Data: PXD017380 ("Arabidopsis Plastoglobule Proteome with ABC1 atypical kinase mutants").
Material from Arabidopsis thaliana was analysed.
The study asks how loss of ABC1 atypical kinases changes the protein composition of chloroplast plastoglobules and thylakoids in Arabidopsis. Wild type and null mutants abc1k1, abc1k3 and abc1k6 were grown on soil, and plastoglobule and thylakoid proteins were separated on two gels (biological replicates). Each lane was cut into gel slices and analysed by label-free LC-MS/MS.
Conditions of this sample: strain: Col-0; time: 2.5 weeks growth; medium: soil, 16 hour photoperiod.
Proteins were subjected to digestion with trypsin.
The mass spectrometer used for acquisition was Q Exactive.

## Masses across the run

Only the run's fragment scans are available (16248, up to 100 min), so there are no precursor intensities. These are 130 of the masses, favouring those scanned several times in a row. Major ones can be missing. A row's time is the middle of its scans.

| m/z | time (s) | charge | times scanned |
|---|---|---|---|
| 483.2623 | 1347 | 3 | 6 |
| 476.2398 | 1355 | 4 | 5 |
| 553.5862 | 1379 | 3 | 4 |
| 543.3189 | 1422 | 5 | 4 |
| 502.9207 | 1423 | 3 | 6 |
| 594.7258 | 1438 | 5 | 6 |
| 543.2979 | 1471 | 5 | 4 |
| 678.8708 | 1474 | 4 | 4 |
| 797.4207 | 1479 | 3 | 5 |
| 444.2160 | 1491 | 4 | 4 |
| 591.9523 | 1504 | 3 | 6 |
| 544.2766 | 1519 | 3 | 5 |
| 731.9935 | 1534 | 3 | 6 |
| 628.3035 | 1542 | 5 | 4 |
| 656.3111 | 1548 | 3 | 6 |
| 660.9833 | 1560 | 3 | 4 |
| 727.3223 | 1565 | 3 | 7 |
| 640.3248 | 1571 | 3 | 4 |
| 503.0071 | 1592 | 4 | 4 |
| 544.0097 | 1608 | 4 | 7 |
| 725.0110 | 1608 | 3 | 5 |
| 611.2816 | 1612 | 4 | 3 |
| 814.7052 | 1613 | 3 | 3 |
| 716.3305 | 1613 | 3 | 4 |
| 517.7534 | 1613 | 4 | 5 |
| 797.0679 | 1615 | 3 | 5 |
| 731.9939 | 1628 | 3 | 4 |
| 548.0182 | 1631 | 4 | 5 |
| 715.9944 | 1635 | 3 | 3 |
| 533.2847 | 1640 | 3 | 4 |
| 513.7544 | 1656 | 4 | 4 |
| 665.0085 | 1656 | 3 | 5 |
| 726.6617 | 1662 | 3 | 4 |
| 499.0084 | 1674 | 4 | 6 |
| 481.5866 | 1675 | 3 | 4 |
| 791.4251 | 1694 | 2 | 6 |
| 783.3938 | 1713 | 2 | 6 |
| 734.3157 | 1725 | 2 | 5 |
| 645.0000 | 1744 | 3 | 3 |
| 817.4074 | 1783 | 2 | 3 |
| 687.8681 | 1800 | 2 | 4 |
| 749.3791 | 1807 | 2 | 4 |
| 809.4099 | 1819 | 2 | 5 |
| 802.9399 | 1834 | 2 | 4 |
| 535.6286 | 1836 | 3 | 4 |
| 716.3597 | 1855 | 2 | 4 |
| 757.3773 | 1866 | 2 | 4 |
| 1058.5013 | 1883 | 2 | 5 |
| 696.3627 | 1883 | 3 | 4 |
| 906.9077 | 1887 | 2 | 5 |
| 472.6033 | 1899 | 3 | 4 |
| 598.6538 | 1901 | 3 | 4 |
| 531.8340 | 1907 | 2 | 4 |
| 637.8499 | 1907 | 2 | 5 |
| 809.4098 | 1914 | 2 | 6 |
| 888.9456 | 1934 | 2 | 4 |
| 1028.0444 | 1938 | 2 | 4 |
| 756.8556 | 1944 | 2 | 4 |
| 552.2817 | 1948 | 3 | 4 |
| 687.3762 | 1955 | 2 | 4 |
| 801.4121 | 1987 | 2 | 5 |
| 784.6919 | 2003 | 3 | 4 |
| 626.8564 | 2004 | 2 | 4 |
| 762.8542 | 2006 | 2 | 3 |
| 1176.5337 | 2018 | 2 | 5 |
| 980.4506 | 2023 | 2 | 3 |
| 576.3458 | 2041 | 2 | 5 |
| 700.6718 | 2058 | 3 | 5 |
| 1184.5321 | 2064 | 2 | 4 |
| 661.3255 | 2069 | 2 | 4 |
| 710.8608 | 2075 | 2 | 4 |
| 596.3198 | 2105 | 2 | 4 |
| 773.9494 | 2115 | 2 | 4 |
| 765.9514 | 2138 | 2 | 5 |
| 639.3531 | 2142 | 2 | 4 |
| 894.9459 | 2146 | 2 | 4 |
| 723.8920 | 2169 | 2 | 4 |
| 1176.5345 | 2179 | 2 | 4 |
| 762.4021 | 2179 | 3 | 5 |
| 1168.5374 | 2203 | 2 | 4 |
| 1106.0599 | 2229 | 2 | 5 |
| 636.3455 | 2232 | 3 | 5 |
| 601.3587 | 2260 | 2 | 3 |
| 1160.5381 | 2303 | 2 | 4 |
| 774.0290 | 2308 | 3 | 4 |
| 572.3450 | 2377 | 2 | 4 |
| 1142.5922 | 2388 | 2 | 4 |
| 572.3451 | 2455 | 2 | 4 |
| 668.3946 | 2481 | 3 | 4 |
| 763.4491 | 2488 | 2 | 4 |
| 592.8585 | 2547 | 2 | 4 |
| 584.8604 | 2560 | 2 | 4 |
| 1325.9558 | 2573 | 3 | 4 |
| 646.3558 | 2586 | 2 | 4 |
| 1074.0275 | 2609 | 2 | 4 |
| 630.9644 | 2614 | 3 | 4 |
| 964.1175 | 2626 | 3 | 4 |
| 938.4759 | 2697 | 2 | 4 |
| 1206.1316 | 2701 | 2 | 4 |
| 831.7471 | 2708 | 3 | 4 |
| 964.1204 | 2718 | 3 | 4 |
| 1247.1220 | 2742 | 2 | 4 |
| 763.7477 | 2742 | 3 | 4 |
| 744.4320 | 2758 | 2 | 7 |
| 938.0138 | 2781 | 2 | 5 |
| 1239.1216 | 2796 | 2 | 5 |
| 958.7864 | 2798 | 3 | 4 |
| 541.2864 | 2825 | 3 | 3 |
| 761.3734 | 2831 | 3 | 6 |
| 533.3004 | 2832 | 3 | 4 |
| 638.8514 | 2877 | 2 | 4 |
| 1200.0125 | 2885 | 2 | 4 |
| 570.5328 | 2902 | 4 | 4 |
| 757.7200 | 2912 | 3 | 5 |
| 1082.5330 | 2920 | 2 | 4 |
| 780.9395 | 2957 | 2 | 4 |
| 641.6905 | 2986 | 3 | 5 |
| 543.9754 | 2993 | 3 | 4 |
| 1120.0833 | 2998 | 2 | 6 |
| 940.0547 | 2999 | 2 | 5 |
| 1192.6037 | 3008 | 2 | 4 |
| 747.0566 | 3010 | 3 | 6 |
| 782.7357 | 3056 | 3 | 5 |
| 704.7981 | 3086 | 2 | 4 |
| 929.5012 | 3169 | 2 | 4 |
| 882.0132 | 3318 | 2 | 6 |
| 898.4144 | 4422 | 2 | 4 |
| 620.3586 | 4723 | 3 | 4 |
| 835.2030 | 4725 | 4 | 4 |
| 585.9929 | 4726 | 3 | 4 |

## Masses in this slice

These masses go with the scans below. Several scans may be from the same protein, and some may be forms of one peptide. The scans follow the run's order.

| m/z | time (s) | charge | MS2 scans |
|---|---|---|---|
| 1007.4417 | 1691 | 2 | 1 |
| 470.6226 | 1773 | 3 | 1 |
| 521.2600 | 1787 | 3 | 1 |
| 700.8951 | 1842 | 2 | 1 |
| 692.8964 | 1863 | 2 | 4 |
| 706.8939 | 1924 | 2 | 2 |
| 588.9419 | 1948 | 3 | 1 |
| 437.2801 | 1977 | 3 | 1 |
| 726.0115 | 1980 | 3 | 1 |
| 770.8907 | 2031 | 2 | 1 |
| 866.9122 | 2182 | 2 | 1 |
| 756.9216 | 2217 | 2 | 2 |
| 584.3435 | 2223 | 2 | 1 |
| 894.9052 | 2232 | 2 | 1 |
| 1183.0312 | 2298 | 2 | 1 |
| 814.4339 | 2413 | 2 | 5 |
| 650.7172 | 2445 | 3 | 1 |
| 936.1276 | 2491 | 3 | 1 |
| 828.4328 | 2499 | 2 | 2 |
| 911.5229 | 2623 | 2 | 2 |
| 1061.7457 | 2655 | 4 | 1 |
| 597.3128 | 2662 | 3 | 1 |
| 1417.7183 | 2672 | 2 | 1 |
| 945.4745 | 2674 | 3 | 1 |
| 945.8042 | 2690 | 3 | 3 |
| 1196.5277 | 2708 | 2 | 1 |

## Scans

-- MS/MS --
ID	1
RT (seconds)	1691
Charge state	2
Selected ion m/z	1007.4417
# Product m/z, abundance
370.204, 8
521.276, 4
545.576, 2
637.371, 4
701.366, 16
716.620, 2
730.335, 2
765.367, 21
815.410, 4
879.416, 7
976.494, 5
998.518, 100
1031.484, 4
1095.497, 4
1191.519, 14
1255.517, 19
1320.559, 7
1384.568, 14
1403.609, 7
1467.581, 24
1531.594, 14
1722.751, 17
Fragment assignments: 370.20 is b4 | 765.37 is y6 | 879.42 is y7 | 1095.50 is y9 | 1255.52 is y10 | 1384.57 is y11 | 1531.59 is y12 | 1722.75 is y15-CH4SO
Match: VQAALM[+15.9949]EC[+57.0215]SENPMNIM[+31.9898]K
ID confidence: 0.20
Could also be: VQAALM[+15.9949]EC[+57.0215]SENPM[+31.9898]NIMK [0.20]
Protein: Protein TIC 40, chloroplastic (TIC40, Q9FMD5), if the peptide is right

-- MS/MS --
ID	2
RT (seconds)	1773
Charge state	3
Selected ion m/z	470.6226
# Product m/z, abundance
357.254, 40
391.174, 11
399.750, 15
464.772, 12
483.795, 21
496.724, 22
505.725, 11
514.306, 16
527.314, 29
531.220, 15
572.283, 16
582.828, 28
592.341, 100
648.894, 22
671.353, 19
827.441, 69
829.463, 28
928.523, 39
Fragment assignments: 357.25 is y3 | 464.77 is y8^2 | 514.31 is y9^2 | 527.31 is b9^2 | 592.34 is y10^2 | 648.89 is y11^2 | 829.46 is y7 | 928.52 is y8
Match: LIK[+27.9949]VVSNRDPLK
ID confidence: 0.85
Could also be: [+27.9949]-LIKVVSNRDPLK [0.05]
Protein: Glyceraldehyde-3-phosphate dehydrogenase GAPB, chloroplastic (GAPB, P25857)

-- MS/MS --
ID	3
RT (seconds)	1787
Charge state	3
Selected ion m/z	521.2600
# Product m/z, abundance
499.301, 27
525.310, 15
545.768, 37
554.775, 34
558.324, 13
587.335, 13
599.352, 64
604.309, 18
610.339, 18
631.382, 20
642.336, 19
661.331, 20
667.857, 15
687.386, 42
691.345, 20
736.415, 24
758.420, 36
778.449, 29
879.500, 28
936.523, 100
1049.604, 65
Fragment assignments: 525.31 is y9^2 | 610.34 is y11-CH4SO^2 | 631.38 is y5 | 642.34 is y11^2 | 691.35 is y12-NH3^2 | 778.45 is y6 | 879.50 is y7 | 936.52 is y8 | 1049.60 is y9
Match: YDSM[+15.9949]LGTFK[+57.0215]AEVK
ID confidence: 0.60
Could also be: YDSM[+15.9949]LGTFKAE[+57.0215]VK [0.10]; YDSM[+15.9949]LGTFKAEVK[+57.0215] [0.05]
Protein: Glyceraldehyde-3-phosphate dehydrogenase GAPB, chloroplastic (GAPB, P25857), if the peptide is right

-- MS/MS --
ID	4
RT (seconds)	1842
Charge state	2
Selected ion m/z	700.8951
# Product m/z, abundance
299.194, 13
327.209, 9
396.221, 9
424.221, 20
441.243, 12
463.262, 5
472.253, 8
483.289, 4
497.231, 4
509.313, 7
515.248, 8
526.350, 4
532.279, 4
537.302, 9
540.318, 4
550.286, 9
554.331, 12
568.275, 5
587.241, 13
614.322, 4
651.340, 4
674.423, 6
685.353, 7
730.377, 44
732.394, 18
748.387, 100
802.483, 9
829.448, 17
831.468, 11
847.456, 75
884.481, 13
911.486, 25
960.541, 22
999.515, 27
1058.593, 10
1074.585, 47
Fragment assignments: no ion series assigned
Match: no peptide assigned

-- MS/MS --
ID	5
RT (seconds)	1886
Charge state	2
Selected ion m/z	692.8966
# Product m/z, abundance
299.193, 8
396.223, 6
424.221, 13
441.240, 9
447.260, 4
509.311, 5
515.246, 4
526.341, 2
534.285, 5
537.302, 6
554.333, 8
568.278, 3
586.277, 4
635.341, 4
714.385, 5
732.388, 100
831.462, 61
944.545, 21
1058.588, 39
Fragment assignments: 424.22 is b5-NH3 | 441.24 is b5 | 447.26 is y5 | 515.25 is PTSTGA internal | 526.34 is a6 | 534.29 is y6 | 537.30 is b6-NH3 | 554.33 is b6 | 635.34 is y7 | 714.39 is y8-H2O | 732.39 is y8 | 831.46 is y9 | 944.55 is y10 | 1058.59 is y11
Match: AAALNIVPTSTGAAK
ID confidence: 0.99
Protein: Glyceraldehyde-3-phosphate dehydrogenase GAPB, chloroplastic (GAPB, P25857) (or a close relative)

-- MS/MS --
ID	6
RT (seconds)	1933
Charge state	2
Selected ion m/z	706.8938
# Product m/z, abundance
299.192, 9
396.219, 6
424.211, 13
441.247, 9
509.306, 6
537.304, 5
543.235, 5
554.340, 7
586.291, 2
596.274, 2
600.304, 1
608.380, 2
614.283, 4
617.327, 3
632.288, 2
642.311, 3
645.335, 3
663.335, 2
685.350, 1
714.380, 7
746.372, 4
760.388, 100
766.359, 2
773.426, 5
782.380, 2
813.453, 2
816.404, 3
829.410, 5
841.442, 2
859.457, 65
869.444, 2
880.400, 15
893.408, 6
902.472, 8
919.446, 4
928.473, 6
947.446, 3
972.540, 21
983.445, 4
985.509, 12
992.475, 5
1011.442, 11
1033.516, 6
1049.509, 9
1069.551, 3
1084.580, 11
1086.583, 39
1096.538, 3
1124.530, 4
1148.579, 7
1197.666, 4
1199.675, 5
Fragment assignments: 441.25 is b5 | 537.30 is b6-NH3 | 663.34 is y7 | 760.39 is y8 | 841.44 is y9-H2O | 859.46 is y9 | 972.54 is y10 | 1069.55 is y11-NH3 | 1086.58 is y11 | 1199.68 is y12
Match: AAALNIVPTS[+27.9949]TGAAK
ID confidence: 0.20
Could also be: AAALNIVPT[+27.9949]STGAAK [0.10]; AAALNIVPTST[+27.9949]GAAK [0.10]
Protein: Glyceraldehyde-3-phosphate dehydrogenase GAPB, chloroplastic (GAPB, P25857) (or a close relative), if the peptide is right

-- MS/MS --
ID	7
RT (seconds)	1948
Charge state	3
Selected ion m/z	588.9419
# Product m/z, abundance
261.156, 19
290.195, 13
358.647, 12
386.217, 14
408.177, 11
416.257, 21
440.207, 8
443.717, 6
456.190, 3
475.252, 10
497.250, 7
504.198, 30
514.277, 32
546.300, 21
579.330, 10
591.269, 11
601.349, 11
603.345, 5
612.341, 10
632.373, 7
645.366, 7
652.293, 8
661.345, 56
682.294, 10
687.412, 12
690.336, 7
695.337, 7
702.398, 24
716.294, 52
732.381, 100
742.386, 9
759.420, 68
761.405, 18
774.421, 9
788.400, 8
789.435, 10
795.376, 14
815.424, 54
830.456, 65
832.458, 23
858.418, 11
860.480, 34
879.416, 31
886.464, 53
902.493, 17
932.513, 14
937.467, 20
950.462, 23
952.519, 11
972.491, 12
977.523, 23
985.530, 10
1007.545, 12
Fragment assignments: 386.22 is y3 | 440.21 is y7^2 | 497.25 is y4-NH3 | 514.28 is y4 | 652.29 is b6-CH4SO | 661.35 is y5 | 716.29 is b6 | 732.38 is y6 | 815.42 is y7-CH4SO | 879.42 is y7 | 950.46 is y8 | 985.53 is y9-CH4SO
Match: IM[+15.9949]ENPDVAM[+15.9949]AFQNPR
ID confidence: 0.99
Protein: Protein TIC 40, chloroplastic (TIC40, Q9FMD5)
Apparently also in the isolation window: SLFAGGVAGGVSR (2+), giving 546.30 is y6 | 645.37 is y7 | 830.46 is y10 | 977.52 is y11

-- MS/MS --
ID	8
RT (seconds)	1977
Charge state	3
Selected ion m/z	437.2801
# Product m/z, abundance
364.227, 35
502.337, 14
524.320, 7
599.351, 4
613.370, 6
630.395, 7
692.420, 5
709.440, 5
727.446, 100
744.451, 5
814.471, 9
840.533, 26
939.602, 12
Fragment assignments: 364.23 is y6^2 | 502.34 is y4 | 524.32 is PQLK[+57.0215] internal | 613.37 is y5-NH3 | 630.40 is y5 | 727.45 is y6 | 840.53 is y7 | 939.60 is y8
Match: AVSLVLPQLK[+57.0215]GK
ID confidence: 0.35
Protein: Glyceraldehyde-3-phosphate dehydrogenase GAPB, chloroplastic (GAPB, P25857), if the peptide is right

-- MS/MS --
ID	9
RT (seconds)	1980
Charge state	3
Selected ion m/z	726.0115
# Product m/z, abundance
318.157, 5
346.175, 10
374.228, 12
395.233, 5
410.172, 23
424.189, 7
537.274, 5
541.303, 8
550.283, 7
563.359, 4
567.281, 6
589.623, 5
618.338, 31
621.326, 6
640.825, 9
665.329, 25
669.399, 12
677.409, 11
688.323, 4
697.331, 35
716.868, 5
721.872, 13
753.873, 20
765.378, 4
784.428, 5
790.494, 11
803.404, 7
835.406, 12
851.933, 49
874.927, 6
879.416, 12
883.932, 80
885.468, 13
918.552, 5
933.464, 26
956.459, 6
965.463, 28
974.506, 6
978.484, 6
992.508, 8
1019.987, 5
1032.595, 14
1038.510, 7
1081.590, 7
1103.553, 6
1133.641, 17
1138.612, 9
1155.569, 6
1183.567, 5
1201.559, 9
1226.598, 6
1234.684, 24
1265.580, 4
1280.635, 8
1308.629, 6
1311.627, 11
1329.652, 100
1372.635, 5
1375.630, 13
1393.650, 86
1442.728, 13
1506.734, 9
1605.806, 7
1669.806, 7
Fragment assignments: 395.23 is y3 | 410.17 is b3 | 424.19 is YPY internal | 537.27 is YPYL internal | 589.62 is y14^3 | 621.33 is y5 | 665.33 is y11-CH4SO^2 | 688.32 is y11-H2O^2 | 697.33 is y11^2 | 721.87 is y12-CH4SO^2 | 753.87 is y12^2 | 765.38 is b6-H2O | 803.40 is y13-CH4SO^2 | 835.41 is y13^2 | 851.93 is y14-CH4SO^2 | 874.93 is y14-H2O^2 | 883.93 is y14^2 | 933.46 is y15-CH4SO^2 | 956.46 is y15-H2O^2 | 965.46 is y15^2 | 1038.51 is y8 | 1103.55 is y9-CH4SO | 1329.65 is y11-CH4SO | 1375.63 is y11-H2O | 1393.65 is y11 | 1506.73 is y12 | 1605.81 is y13-CH4SO | 1669.81 is y13
Match: M[+15.9949]VYPYLPEEM[+15.9949]RNPETFK
ID confidence: 0.99
Protein: Protein TIC 40, chloroplastic (TIC40, Q9FMD5)

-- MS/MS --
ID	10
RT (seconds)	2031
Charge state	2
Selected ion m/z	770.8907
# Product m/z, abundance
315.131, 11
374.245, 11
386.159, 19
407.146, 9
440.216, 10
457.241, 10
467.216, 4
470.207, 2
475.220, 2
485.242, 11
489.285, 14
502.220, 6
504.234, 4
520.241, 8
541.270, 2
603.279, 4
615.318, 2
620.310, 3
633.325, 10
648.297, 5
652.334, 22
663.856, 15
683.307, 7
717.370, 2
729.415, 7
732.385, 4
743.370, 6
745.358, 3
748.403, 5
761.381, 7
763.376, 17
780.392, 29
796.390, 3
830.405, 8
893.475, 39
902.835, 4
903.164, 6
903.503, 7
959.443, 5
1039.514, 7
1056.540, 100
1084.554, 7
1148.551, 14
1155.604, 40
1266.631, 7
Fragment assignments: 315.13 is GEQ internal | 374.25 is y3 | 386.16 is b4 | 457.24 is a5 | 467.22 is b5-H2O | 485.24 is b5 | 520.24 is EQVY internal | 620.31 is a6 | 633.33 is y10-H2O^2 | 648.30 is b6 | 652.33 is y5 | 743.37 is b7-H2O | 761.38 is b7 | 763.38 is y6-NH3 | 780.39 is y6 | 893.48 is y7 | 1039.51 is y8-NH3 | 1056.54 is y8 | 1155.60 is y9 | 1266.63 is y10-NH3
Match: AGEQVYIQYDLNK
ID confidence: 0.99
Protein: [Fructose-bisphosphate aldolase]-lysine N-methyltransferase, chloroplastic (LSMT-L, Q9XI84)

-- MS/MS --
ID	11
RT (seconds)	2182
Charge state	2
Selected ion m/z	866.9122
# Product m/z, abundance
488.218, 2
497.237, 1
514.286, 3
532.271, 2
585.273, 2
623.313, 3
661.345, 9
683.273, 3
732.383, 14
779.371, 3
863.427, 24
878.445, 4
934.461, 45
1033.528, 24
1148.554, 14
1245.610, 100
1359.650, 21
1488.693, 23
Fragment assignments: 488.22 is b4 | 585.27 is b5 | 623.31 is y11^2 | 661.35 is y5 | 683.27 is b6-NH3 | 732.38 is y6 | 863.43 is y7 | 934.46 is y8 | 1033.53 is y9 | 1148.55 is y10 | 1245.61 is y11 | 1359.65 is y12 | 1488.69 is y13
Match: IMENPDVAMAFQNPR
ID confidence: 0.99
Protein: Protein TIC 40, chloroplastic (TIC40, Q9FMD5)

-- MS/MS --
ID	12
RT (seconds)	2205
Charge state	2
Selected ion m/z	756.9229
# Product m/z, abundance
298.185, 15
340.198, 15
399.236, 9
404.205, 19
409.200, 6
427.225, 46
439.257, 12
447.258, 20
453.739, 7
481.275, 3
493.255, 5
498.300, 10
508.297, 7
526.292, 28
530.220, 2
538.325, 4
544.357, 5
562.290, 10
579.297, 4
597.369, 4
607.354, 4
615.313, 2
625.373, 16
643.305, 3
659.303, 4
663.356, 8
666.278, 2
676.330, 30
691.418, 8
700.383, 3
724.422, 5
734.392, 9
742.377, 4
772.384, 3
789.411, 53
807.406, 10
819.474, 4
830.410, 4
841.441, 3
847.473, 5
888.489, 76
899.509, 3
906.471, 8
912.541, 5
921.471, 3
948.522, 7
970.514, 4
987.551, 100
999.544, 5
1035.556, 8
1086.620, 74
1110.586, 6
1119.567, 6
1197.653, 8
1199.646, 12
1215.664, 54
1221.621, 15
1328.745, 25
Fragment assignments: 427.23 is b4 | 439.26 is PLEV internal | 447.26 is y5 | 526.29 is b5 | 538.33 is PLEVV internal | 562.29 is y6 | 607.35 is b6-H2O | 659.30 is y7-NH3 | 676.33 is y7 | 724.42 is b7 | 772.38 is y8-NH3 | 789.41 is y8 | 888.49 is y9 | 970.51 is y10-NH3 | 987.55 is y10 | 1086.62 is y11 | 1197.65 is y12-H2O | 1215.66 is y12 | 1328.75 is y13
Match: SPLEVVVLNDSGGVK
ID confidence: 0.99
Protein: Glyceraldehyde-3-phosphate dehydrogenase GAPB, chloroplastic (GAPB, P25857)

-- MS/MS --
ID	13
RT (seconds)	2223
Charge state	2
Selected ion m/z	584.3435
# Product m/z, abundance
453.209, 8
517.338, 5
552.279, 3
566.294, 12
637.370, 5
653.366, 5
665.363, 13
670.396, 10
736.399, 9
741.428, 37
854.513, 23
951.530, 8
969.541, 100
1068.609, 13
Fragment assignments: 453.21 is DLAH[+15.9949] internal | 517.34 is y5 | 653.37 is y6-NH3 | 670.40 is y6 | 741.43 is y7 | 854.51 is y8 | 951.53 is y9-H2O | 969.54 is y9 | 1068.61 is y10
Match: VVDLAH[+15.9949]LVASK
ID confidence: 0.90
Protein: Glyceraldehyde-3-phosphate dehydrogenase GAPB, chloroplastic (GAPB, P25857)

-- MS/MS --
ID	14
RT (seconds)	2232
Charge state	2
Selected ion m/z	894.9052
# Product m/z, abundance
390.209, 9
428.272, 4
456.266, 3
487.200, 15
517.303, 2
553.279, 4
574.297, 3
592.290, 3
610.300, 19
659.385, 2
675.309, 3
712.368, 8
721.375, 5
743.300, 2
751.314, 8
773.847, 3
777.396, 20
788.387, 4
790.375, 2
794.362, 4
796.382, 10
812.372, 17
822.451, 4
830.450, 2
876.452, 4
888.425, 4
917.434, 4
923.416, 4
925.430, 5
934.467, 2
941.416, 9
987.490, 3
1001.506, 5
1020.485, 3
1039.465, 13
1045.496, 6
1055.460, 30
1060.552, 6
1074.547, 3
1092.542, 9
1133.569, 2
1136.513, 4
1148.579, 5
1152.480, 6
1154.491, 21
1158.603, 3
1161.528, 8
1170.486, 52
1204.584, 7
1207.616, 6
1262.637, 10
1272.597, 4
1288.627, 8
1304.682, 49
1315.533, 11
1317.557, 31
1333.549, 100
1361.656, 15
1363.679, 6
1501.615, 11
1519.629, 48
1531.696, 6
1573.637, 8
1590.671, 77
Fragment assignments: 390.21 is y3 | 456.27 is b4 | 553.28 is y4 | 592.29 is y5-H2O | 610.30 is y5 | 751.31 is y11-H2O^2 | 794.36 is y6-H2O | 812.37 is y6 | 941.42 is y7 | 1055.46 is y8 | 1152.48 is y9-H2O | 1170.49 is y9 | 1315.53 is y10-H2O | 1333.55 is y10 | 1501.62 is y11-H2O | 1519.63 is y11 | 1573.64 is y12-NH3 | 1590.67 is y12
Match: VVAWYDNEW[+15.9949]GYSQR
ID confidence: 0.75
Protein: Glyceraldehyde-3-phosphate dehydrogenase GAPB, chloroplastic (GAPB, P25857), if the peptide is right

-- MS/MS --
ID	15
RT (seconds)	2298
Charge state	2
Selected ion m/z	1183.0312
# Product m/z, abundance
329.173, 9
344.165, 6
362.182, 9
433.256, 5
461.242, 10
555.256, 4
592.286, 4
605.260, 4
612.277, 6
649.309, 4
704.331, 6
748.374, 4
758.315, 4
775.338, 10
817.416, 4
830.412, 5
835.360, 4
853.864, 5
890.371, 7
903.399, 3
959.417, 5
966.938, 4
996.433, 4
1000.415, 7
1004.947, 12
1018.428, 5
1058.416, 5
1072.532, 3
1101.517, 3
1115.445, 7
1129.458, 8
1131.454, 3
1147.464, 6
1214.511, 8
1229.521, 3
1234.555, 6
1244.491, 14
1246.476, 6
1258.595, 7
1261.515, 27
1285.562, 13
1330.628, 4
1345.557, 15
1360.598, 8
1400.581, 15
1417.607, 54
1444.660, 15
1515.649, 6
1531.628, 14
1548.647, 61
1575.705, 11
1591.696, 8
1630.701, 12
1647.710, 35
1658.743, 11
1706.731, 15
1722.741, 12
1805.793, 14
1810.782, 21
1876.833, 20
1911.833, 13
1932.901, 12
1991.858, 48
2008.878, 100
Fragment assignments: 461.24 is PTYV internal | 555.26 is y5 | 592.29 is PTYVM internal | 612.28 is y6 | 649.31 is PTYVMG internal | 758.32 is y7-NH3 | 775.34 is y7 | 817.42 is b8 | 890.37 is y8 | 996.43 is y18-NH3^2 | 1000.42 is y9-H2O | 1004.95 is y18^2 | 1018.43 is y9 | 1129.46 is y10-H2O | 1147.46 is y10 | 1244.49 is y11-NH3 | 1261.52 is y11 | 1360.60 is y12 | 1400.58 is y13-NH3 | 1417.61 is y13 | 1531.63 is y14-NH3 | 1548.65 is y14 | 1630.70 is y15-NH3 | 1647.71 is y15 | 1810.78 is b17 | 1911.83 is y17 | 1991.86 is y18-NH3 | 2008.88 is y18
Match: GADIPTYVMGVNEQDYGHDVAN
ID confidence: 0.99
Protein: Glyceraldehyde-3-phosphate dehydrogenase GAPB, chloroplastic (GAPB, P25857)

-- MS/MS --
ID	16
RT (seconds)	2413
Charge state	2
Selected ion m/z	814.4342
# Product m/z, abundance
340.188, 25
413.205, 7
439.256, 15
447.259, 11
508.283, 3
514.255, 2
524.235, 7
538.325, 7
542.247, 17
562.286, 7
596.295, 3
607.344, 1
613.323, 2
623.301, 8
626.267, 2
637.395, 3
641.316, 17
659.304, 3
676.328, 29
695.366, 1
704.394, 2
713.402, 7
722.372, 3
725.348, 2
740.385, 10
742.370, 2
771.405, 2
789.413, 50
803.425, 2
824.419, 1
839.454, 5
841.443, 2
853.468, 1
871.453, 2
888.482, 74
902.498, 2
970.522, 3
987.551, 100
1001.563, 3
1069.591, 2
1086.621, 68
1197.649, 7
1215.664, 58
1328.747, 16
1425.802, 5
Compared with scan 12, the neutral mass is about 115.02 Da heavier. Shared peaks include that scan's y6, y7, y8, y9, y10, y11, y12 and y13. Moved by the same mass: scan 12's b4 to 542.25 (b5 here), b5 to 641.32 (b6 here), b7 to 839.45 (b8 here).
Fragment assignments: 340.19 is PLE internal | 413.21 is b4 | 439.26 is PLEV internal | 447.26 is y5 | 514.26 is a5 | 524.24 is b5-H2O | 538.33 is PLEVV internal | 542.25 is b5 | 562.29 is y6 | 613.32 is a6 | 623.30 is b6-H2O | 637.40 is PLEVVV internal | 641.32 is b6 | 659.30 is y7-NH3 | 676.33 is y7 | 704.39 is y14-H2O^2 | 713.40 is y14^2 | 722.37 is b7-H2O | 740.39 is b7 | 771.41 is y8-H2O | 789.41 is y8 | 839.45 is b8 | 871.45 is y9-NH3 | 888.48 is y9 | 970.52 is y10-NH3 | 987.55 is y10 | 1069.59 is y11-NH3 | 1086.62 is y11 | 1197.65 is y12-H2O | 1215.66 is y12 | 1328.75 is y13 | 1425.80 is y14
Match: DSPLEVVVLNDSGGVK
ID confidence: 0.99
Protein: Glyceraldehyde-3-phosphate dehydrogenase GAPB, chloroplastic (GAPB, P25857)

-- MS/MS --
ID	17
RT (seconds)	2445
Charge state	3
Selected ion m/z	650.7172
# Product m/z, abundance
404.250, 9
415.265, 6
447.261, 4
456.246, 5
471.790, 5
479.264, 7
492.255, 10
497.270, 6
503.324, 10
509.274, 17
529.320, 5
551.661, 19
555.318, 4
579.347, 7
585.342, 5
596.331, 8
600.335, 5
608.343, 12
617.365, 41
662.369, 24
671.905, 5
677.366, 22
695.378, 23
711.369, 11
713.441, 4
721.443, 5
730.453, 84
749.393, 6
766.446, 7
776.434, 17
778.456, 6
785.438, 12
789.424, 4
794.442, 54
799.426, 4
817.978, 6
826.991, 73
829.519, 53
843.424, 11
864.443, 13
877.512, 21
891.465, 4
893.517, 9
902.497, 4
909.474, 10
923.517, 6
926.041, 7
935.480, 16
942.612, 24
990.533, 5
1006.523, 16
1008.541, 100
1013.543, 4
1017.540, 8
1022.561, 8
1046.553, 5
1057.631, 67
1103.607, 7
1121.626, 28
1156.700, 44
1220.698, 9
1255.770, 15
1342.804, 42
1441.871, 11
Fragment assignments: 404.25 is y3 | 415.27 is y7^2 | 456.25 is INVE internal | 503.32 is y4 | 509.27 is b5 | 529.32 is y9^2 | 551.66 is y15^3 | 585.34 is y16^3 | 600.34 is y5-NH3 | 608.34 is b6 | 617.37 is y5 | 671.91 is y12^2 | 677.37 is b7-H2O | 695.38 is b7 | 721.44 is y13^2 | 730.45 is y6 | 766.45 is a8 | 776.43 is b8-H2O | 778.46 is y14^2 | 794.44 is b8 | 817.98 is y15-H2O^2 | 826.99 is y15^2 | 829.52 is y7 | 877.51 is y16^2 | 893.52 is b9 | 926.04 is y17^2 | 942.61 is y8 | 990.53 is b10-H2O | 1008.54 is b10 | 1057.63 is y9 | 1103.61 is b11-H2O | 1121.63 is b11 | 1156.70 is y10 | 1220.70 is b12 | 1255.77 is y11 | 1342.80 is y12 | 1441.87 is y13
Match: VPTPNVSVVDLVINVEKK
ID confidence: 0.99
Protein: Glyceraldehyde-3-phosphate dehydrogenase GAPB, chloroplastic (GAPB, P25857)
Apparently also in the isolation window: LTGITGGDQVAAAMGIYGPR (3+), giving 662.37 is y6 | 843.42 is b9 | 864.44 is y8 | 935.48 is y9 | 1006.52 is y10

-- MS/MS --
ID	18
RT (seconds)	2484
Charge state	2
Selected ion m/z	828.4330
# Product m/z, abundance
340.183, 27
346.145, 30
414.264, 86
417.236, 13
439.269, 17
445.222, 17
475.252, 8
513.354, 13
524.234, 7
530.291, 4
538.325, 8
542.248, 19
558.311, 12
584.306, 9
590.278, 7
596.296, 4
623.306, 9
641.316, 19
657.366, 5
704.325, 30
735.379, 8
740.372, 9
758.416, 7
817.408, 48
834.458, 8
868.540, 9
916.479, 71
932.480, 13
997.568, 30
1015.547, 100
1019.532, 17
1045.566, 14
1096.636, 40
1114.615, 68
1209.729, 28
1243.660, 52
Against scan 16, the neutral mass is about 28.00 Da heavier. The peaks in common include scan 16's b5 and b6. Shifted by that mass: that scan's y5 to 475.25, y6 to 590.28, y7 to 704.33, y8 to 817.41, y9 to 916.48.
Fragment assignments: 475.25 is y5 | 524.23 is b5-H2O | 538.33 is PLEVV internal | 542.25 is b5 | 590.28 is y6 | 623.31 is b6-H2O | 641.32 is b6 | 704.33 is y7 | 817.41 is y8 | 916.48 is y9 | 1015.55 is y10 | 1114.62 is y11 | 1243.66 is y12
Match: DSPLEVVVLNDS[+27.9949]GGVK
ID confidence: 0.85
Protein: Glyceraldehyde-3-phosphate dehydrogenase GAPB, chloroplastic (GAPB, P25857)

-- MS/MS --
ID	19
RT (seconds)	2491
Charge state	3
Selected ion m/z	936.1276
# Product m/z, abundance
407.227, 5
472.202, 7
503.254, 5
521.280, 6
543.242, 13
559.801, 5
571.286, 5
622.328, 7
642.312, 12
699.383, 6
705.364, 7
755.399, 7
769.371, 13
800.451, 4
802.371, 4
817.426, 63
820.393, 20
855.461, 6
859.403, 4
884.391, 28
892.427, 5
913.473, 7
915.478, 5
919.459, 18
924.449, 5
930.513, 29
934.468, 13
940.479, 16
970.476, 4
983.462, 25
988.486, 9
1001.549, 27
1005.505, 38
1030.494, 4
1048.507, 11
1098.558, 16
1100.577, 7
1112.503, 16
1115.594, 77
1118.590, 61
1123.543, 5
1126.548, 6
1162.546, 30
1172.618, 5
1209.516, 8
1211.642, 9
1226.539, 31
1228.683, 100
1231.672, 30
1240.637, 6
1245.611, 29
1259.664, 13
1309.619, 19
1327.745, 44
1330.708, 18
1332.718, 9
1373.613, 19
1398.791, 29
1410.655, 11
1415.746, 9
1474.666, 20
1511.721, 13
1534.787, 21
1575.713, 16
Fragment assignments: 503.25 is b9^2 | 521.28 is y4 | 559.80 is b10^2 | 622.33 is y5 | 705.36 is y6-CH4SO | 769.37 is y6 | 820.39 is y7-CH4SO | 884.39 is y7 | 892.43 is y15-H2O^2 | 919.46 is y8-CH4SO | 934.47 is b8 | 983.46 is y8 | 988.49 is b9-NH3 | 1005.51 is b9 | 1048.51 is y9-CH4SO | 1100.58 is b10-H2O | 1112.50 is y9 | 1118.59 is b10 | 1162.55 is y10-CH4SO | 1209.52 is y10-NH3 | 1226.54 is y10 | 1231.67 is b11 | 1309.62 is y11-CH4SO | 1332.72 is b12 | 1373.61 is y11 | 1415.75 is b13-H2O | 1474.67 is y12 | 1511.72 is y13-CH4SO | 1575.71 is y13
Match: LKDSQNTFALLTTFNEVDM[+15.9949]TNLM[+15.9949]K
ID confidence: 0.99
Protein: Dihydrolipoyllysine-residue succinyltransferase component of 2-oxoglutarate dehydrogenase complex 1, mitochondrial (At5g55070, Q9FLQ4) (or a close relative)

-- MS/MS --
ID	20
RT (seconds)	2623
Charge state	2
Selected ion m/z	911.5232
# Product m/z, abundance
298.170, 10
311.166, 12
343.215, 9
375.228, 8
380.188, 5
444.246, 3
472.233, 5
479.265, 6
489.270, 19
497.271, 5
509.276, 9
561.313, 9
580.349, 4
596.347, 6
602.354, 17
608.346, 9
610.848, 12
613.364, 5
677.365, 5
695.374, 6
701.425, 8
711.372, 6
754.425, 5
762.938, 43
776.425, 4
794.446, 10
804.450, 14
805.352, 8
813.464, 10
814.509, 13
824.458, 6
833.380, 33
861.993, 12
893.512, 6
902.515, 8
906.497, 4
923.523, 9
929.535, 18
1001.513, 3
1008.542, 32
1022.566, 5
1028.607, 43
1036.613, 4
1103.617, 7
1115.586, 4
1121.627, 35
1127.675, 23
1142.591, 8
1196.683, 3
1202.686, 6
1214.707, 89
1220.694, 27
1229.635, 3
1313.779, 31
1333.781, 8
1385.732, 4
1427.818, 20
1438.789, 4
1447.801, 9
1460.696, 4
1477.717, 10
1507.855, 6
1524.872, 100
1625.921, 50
Compared with scan 17, this peptide measures about 128.10 Da lighter. Shared peaks include that scan's b5, b6, b7, b8, b9, b10, b11 and b12. Moved by the same mass: scan 17's y4 to 375.23 (y3 here), y5 to 489.27 (y4 here), y6 to 602.35 (y5 here), y7 to 701.43 (y6 here), y8 to 814.51 (y7 here).
Fragment assignments: 375.23 is y3 | 489.27 is y4 | 497.27 is PNVSV internal | 509.28 is b5 | 580.35 is a6 | 596.35 is PNVSVV internal | 602.35 is y5 | 608.35 is b6 | 677.37 is b7-H2O | 695.37 is b7 | 701.43 is y6 | 754.43 is y14-NH3^2 | 762.94 is y14^2 | 794.45 is b8 | 813.46 is y15^2 | 814.51 is y7 | 861.99 is y16^2 | 893.51 is b9 | 902.52 is parent-H2O^2 | 929.54 is y8 | 1008.54 is b10 | 1028.61 is y9 | 1103.62 is b11-H2O | 1121.63 is b11 | 1127.68 is y10 | 1202.69 is b12-H2O | 1214.71 is y11 | 1220.69 is b12 | 1313.78 is y12 | 1333.78 is b13 | 1427.82 is y13 | 1507.86 is y14-NH3 | 1524.87 is y14 | 1625.92 is y15
Match: VPTPNVSVVDLVINVEK
ID confidence: 0.99
Protein: Glyceraldehyde-3-phosphate dehydrogenase GAPB, chloroplastic (GAPB, P25857)
Apparently also in the isolation window: GIDRDFEPVLSM[+15.9949]TPLN (2+), giving 444.25 is y4 | 833.38 is b7 | 1142.59 is b10 | 1477.72 is b13

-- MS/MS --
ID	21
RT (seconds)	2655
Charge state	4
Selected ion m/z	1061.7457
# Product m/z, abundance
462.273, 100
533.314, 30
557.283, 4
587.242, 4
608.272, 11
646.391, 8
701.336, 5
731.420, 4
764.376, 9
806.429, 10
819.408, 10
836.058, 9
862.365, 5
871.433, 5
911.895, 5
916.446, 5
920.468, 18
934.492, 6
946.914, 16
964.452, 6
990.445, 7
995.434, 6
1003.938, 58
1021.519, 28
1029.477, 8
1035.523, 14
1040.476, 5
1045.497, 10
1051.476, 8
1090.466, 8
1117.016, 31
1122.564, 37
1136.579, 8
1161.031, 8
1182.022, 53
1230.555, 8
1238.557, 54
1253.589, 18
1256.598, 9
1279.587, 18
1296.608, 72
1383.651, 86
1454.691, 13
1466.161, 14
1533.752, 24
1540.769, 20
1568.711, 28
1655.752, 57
Fragment assignments: 462.27 is y4 | 533.31 is y5 | 646.39 is y6 | 806.43 is y7 | 920.47 is y8 | 964.45 is b9 | 1021.52 is y9 | 1122.56 is y10 | 1182.02 is b22^2 | 1230.56 is y33^3 | 1238.56 is b23^2 | 1279.59 is y11-NH3 | 1296.61 is y11 | 1383.65 is y12 | 1454.69 is y13 | 1466.16 is b28-NH3^2 | 1568.71 is y14 | 1655.75 is y15
Match: GADIPTYVM[+15.9949]GVNEQDYGHDVANIISNASC[+71.0371]TTNC[+57.0215]LAPFAK
ID confidence: 0.35
Protein: Glyceraldehyde-3-phosphate dehydrogenase GAPB, chloroplastic (GAPB, P25857), if the peptide is right

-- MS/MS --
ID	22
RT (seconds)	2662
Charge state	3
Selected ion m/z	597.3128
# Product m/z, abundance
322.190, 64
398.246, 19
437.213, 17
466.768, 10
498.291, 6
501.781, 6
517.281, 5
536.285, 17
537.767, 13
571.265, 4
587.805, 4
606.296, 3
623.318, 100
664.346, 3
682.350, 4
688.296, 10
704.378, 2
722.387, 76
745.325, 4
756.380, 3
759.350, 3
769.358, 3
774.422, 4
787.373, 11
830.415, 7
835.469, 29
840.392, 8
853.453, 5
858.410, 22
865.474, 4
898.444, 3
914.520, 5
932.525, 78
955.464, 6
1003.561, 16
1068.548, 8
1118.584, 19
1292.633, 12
Fragment assignments: 322.19 is y2 | 437.21 is y3 | 466.77 is y8^2 | 498.29 is b5 | 536.29 is y4 | 606.30 is y5-NH3 | 623.32 is y5 | 704.38 is y6-H2O | 722.39 is y6 | 769.36 is b7-H2O | 787.37 is b7 | 830.42 is a8 | 835.47 is y7 | 840.39 is b8-H2O | 858.41 is b8 | 914.52 is y8-H2O | 932.53 is y8 | 955.46 is b9 | 1003.56 is y9 | 1068.55 is b10 | 1118.58 is y10 | 1292.63 is y11
Match: GILDVC[+71.0371]DAPLVSVDFR
ID confidence: 0.90
Protein: Glyceraldehyde-3-phosphate dehydrogenase GAPB, chloroplastic (GAPB, P25857)

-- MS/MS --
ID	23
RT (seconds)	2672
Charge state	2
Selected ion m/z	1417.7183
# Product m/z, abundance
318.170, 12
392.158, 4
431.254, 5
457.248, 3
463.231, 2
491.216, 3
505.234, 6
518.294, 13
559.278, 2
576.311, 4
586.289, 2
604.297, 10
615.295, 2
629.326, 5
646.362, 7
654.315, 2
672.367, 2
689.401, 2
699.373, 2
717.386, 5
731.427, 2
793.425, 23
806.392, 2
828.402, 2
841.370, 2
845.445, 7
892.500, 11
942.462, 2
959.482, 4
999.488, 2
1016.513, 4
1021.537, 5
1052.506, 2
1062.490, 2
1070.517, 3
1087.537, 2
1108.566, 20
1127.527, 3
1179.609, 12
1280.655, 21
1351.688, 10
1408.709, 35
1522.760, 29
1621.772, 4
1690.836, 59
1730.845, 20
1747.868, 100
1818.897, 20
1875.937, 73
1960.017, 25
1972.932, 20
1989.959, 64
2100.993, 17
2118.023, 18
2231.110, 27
Fragment assignments: 431.25 is y5 | 491.22 is FEDV internal | 505.23 is b4 | 518.29 is y6 | 586.29 is b5-H2O | 604.30 is b5 | 629.33 is y7-NH3 | 646.36 is y7 | 699.37 is b6-H2O | 717.39 is b6 | 793.43 is y8 | 828.40 is b7-NH3 | 845.45 is b7 | 892.50 is y9 | 942.46 is b8-NH3 | 959.48 is b8 | 999.49 is b9-NH3 | 1016.51 is b9 | 1021.54 is y10 | 1070.52 is b10-NH3 | 1087.54 is b10 | 1108.57 is y11 | 1127.53 is b11-NH3 | 1179.61 is y12 | 1280.66 is y13 | 1351.69 is y14 | 1408.71 is y15 | 1522.76 is y16 | 1690.84 is y18 | 1730.85 is y19-NH3 | 1747.87 is y19 | 1818.90 is y20 | 1875.94 is y21 | 1972.93 is y22-NH3 | 1989.96 is y22 | 2100.99 is y23-NH3 | 2118.02 is y23 | 2231.11 is y24
Match: LFEDVLQNGAGPANGATASEVFQSLGGGK
ID confidence: 0.90
Protein: Protein TIC 40, chloroplastic (TIC40, Q9FMD5)

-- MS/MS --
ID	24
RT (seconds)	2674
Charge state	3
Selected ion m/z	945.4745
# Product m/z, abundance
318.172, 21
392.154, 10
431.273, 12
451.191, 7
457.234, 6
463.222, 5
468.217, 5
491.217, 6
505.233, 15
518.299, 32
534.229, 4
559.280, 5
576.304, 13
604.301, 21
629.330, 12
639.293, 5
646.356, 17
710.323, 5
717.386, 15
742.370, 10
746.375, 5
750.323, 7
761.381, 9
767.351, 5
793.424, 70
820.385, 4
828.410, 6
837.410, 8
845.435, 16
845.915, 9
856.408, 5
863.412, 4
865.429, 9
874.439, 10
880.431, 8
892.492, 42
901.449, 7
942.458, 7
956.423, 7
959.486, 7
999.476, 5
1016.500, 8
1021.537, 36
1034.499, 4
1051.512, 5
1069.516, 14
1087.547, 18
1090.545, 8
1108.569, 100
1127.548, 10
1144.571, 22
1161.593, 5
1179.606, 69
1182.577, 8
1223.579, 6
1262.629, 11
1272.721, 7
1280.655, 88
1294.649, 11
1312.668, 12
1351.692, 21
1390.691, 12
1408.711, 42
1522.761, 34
The same neutral mass as scan 23, in a different charge state and at about the same time. The peaks in common include scan 23's y9, y10, y11, y12, y13, y14, y15 and y16.
Fragment assignments: 457.23 is EDVL internal | 463.22 is SEVF internal | 491.22 is FEDV internal | 505.23 is b4 | 518.30 is y6 | 576.30 is a5 | 604.30 is b5 | 629.33 is y7-NH3 | 646.36 is y7 | 717.39 is b6 | 793.42 is y8 | 828.41 is b7-NH3 | 837.41 is y18-NH3^2 | 865.43 is y19-H2O^2 | 874.44 is y19^2 | 892.49 is y9 | 901.45 is y20-NH3^2 | 942.46 is b8-NH3 | 959.49 is b8 | 999.48 is b9-NH3 | 1021.54 is y10 | 1087.55 is b10 | 1108.57 is y11 | 1127.55 is b11-NH3 | 1144.57 is b11 | 1161.59 is y12-H2O | 1179.61 is y12 | 1280.66 is y13 | 1294.65 is b13-H2O | 1312.67 is b13 | 1351.69 is y14 | 1408.71 is y15 | 1522.76 is y16
Match: LFEDVLQNGAGPANGATASEVFQSLGGGK
ID confidence: 0.99
Protein: Protein TIC 40, chloroplastic (TIC40, Q9FMD5)

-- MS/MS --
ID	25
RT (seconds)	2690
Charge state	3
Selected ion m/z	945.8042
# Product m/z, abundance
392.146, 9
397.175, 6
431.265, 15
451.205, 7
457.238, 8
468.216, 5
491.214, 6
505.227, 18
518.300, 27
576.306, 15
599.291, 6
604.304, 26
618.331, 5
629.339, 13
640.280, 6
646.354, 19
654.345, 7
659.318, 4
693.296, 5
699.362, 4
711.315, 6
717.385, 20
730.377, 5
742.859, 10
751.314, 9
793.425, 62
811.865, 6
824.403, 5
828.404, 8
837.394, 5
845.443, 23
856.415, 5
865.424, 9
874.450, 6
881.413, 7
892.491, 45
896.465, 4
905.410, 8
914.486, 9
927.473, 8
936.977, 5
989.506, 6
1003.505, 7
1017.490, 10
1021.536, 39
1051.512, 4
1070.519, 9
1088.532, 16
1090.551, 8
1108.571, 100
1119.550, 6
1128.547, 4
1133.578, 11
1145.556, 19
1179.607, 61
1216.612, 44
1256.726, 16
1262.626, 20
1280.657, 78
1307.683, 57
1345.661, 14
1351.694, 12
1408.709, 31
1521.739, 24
Compared with scan 23, this peptide measures about 0.97 Da heavier. Shared peaks include scan 23's y8, y9, y10, y11, y12, y13, y14 and y15. Shifted by that mass: scan 23's b9 to 1017.49.
Fragment assignments: 392.15 is FED internal | 431.27 is y5 | 491.21 is FEDV internal | 505.23 is b4 | 518.30 is y6 | 576.31 is a5 | 604.30 is b5 | 646.35 is y7 | 717.39 is b6 | 793.43 is y8 | 845.44 is b7 | 865.42 is y19-H2O^2 | 874.45 is y19^2 | 892.49 is y9 | 989.51 is a9 | 1017.49 is b9 | 1021.54 is y10 | 1051.51 is y23-NH3^2 | 1070.52 is b10-H2O | 1088.53 is b10 | 1090.55 is y11-H2O | 1108.57 is y11 | 1145.56 is b11 | 1179.61 is y12 | 1280.66 is y13 | 1351.69 is y14 | 1408.71 is y15
Match: LFEDVLQN[+0.9840]GAGPANGATASEVFQSLGGGK
ID confidence: 0.95
Protein: Protein TIC 40, chloroplastic (TIC40, Q9FMD5)

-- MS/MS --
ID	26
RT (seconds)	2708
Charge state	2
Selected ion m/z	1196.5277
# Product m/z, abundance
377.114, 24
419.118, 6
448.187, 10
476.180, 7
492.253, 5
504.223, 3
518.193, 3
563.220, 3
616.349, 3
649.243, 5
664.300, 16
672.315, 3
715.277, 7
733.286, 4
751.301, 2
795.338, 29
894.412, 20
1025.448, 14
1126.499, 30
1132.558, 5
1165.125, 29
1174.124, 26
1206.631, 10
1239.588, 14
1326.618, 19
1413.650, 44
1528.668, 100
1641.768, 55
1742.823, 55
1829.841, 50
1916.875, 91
Fragment assignments: 492.25 is y4 | 664.30 is y6 | 733.29 is b7-H2O | 751.30 is b7 | 795.34 is y7 | 894.41 is y8 | 1025.45 is y9 | 1126.50 is y10 | 1239.59 is y11 | 1326.62 is y12 | 1413.65 is y13 | 1528.67 is y14 | 1641.77 is y15 | 1742.82 is y16
Match: C[+57.0215]SDVSTTIDSSLTMVMGDDMVK
ID confidence: 0.98
Protein: Glyceraldehyde-3-phosphate dehydrogenase GAPB, chloroplastic (GAPB, P25857)

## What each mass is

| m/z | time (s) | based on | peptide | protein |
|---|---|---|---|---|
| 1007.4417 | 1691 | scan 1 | VQAALM[+15.9949]EC[+57.0215]SENPMNIM[+31.9898]K (only a guess) | TIC40, if the peptide is right |
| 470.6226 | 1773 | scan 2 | LIK[+27.9949]VVSNRDPLK (site uncertain) | GAPB |
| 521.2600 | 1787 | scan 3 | YDSM[+15.9949]LGTFK[+57.0215]AEVK (uncertain) | GAPB, if the peptide is right |
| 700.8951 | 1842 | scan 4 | unknown | - |
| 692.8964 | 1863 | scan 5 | AAALNIVPTSTGAAK | GAPB (or a close relative) |
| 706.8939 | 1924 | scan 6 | AAALNIVPTS[+27.9949]TGAAK (only a guess) | GAPB (or a close relative), if the peptide is right |
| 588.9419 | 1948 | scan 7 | IM[+15.9949]ENPDVAM[+15.9949]AFQNPR | TIC40 |
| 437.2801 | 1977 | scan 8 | AVSLVLPQLK[+57.0215]GK (only a guess) | GAPB, if the peptide is right |
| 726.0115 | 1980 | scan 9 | M[+15.9949]VYPYLPEEM[+15.9949]RNPETFK | TIC40 |
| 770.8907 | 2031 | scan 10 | AGEQVYIQYDLNK | LSMT-L |
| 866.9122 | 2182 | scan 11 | IMENPDVAMAFQNPR | TIC40 |
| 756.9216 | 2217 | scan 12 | SPLEVVVLNDSGGVK | GAPB |
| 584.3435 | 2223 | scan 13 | VVDLAH[+15.9949]LVASK | GAPB |
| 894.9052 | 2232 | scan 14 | VVAWYDNEW[+15.9949]GYSQR (uncertain) | GAPB, if the peptide is right |
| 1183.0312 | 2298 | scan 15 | GADIPTYVMGVNEQDYGHDVAN | GAPB |
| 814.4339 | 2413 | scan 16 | DSPLEVVVLNDSGGVK | GAPB |
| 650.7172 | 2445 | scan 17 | VPTPNVSVVDLVINVEKK | GAPB |
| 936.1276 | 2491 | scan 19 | LKDSQNTFALLTTFNEVDM[+15.9949]TNLM[+15.9949]K | At5g55070 (or a close relative) |
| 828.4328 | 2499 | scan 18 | DSPLEVVVLNDS[+27.9949]GGVK | GAPB |
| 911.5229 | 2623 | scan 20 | VPTPNVSVVDLVINVEK | GAPB |
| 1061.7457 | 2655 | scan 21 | GADIPTYVM[+15.9949]GVNEQDYGHDVANIISNASC[+71.0371]TTNC[+57.0215]LAPFAK (only a guess) | GAPB, if the peptide is right |
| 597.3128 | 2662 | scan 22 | GILDVC[+71.0371]DAPLVSVDFR | GAPB |
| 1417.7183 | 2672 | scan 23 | LFEDVLQNGAGPANGATASEVFQSLGGGK | TIC40 |
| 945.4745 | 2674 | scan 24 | LFEDVLQNGAGPANGATASEVFQSLGGGK | TIC40 |
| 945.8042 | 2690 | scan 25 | LFEDVLQN[+0.9840]GAGPANGATASEVFQSLGGGK | TIC40 |
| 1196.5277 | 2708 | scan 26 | C[+57.0215]SDVSTTIDSSLTMVMGDDMVK | GAPB |

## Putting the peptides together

- Scans 2, 5, 12, 13, 15, 16, 17, 18, 20, 22 and 26: 10 peptides of Glyceraldehyde-3-phosphate dehydrogenase GAPB, chloroplastic (GAPB, P25857). These scans cover residues 105-120, 153-164, 207-228, 283-297, 317-334, 355-392 and 407-417 of its 447 residues. 1 of the peptides could also come from a close relative. Scans 3, 6, 8, 14 and 21 may belong here too.
- Scans 7, 9, 11, 23, 24 and 25: 3 peptides of Protein TIC 40, chloroplastic (TIC40, Q9FMD5). These scans cover residues 266-294, 316-332 and 393-407 of its 447 residues. Scan 1 may belong here too.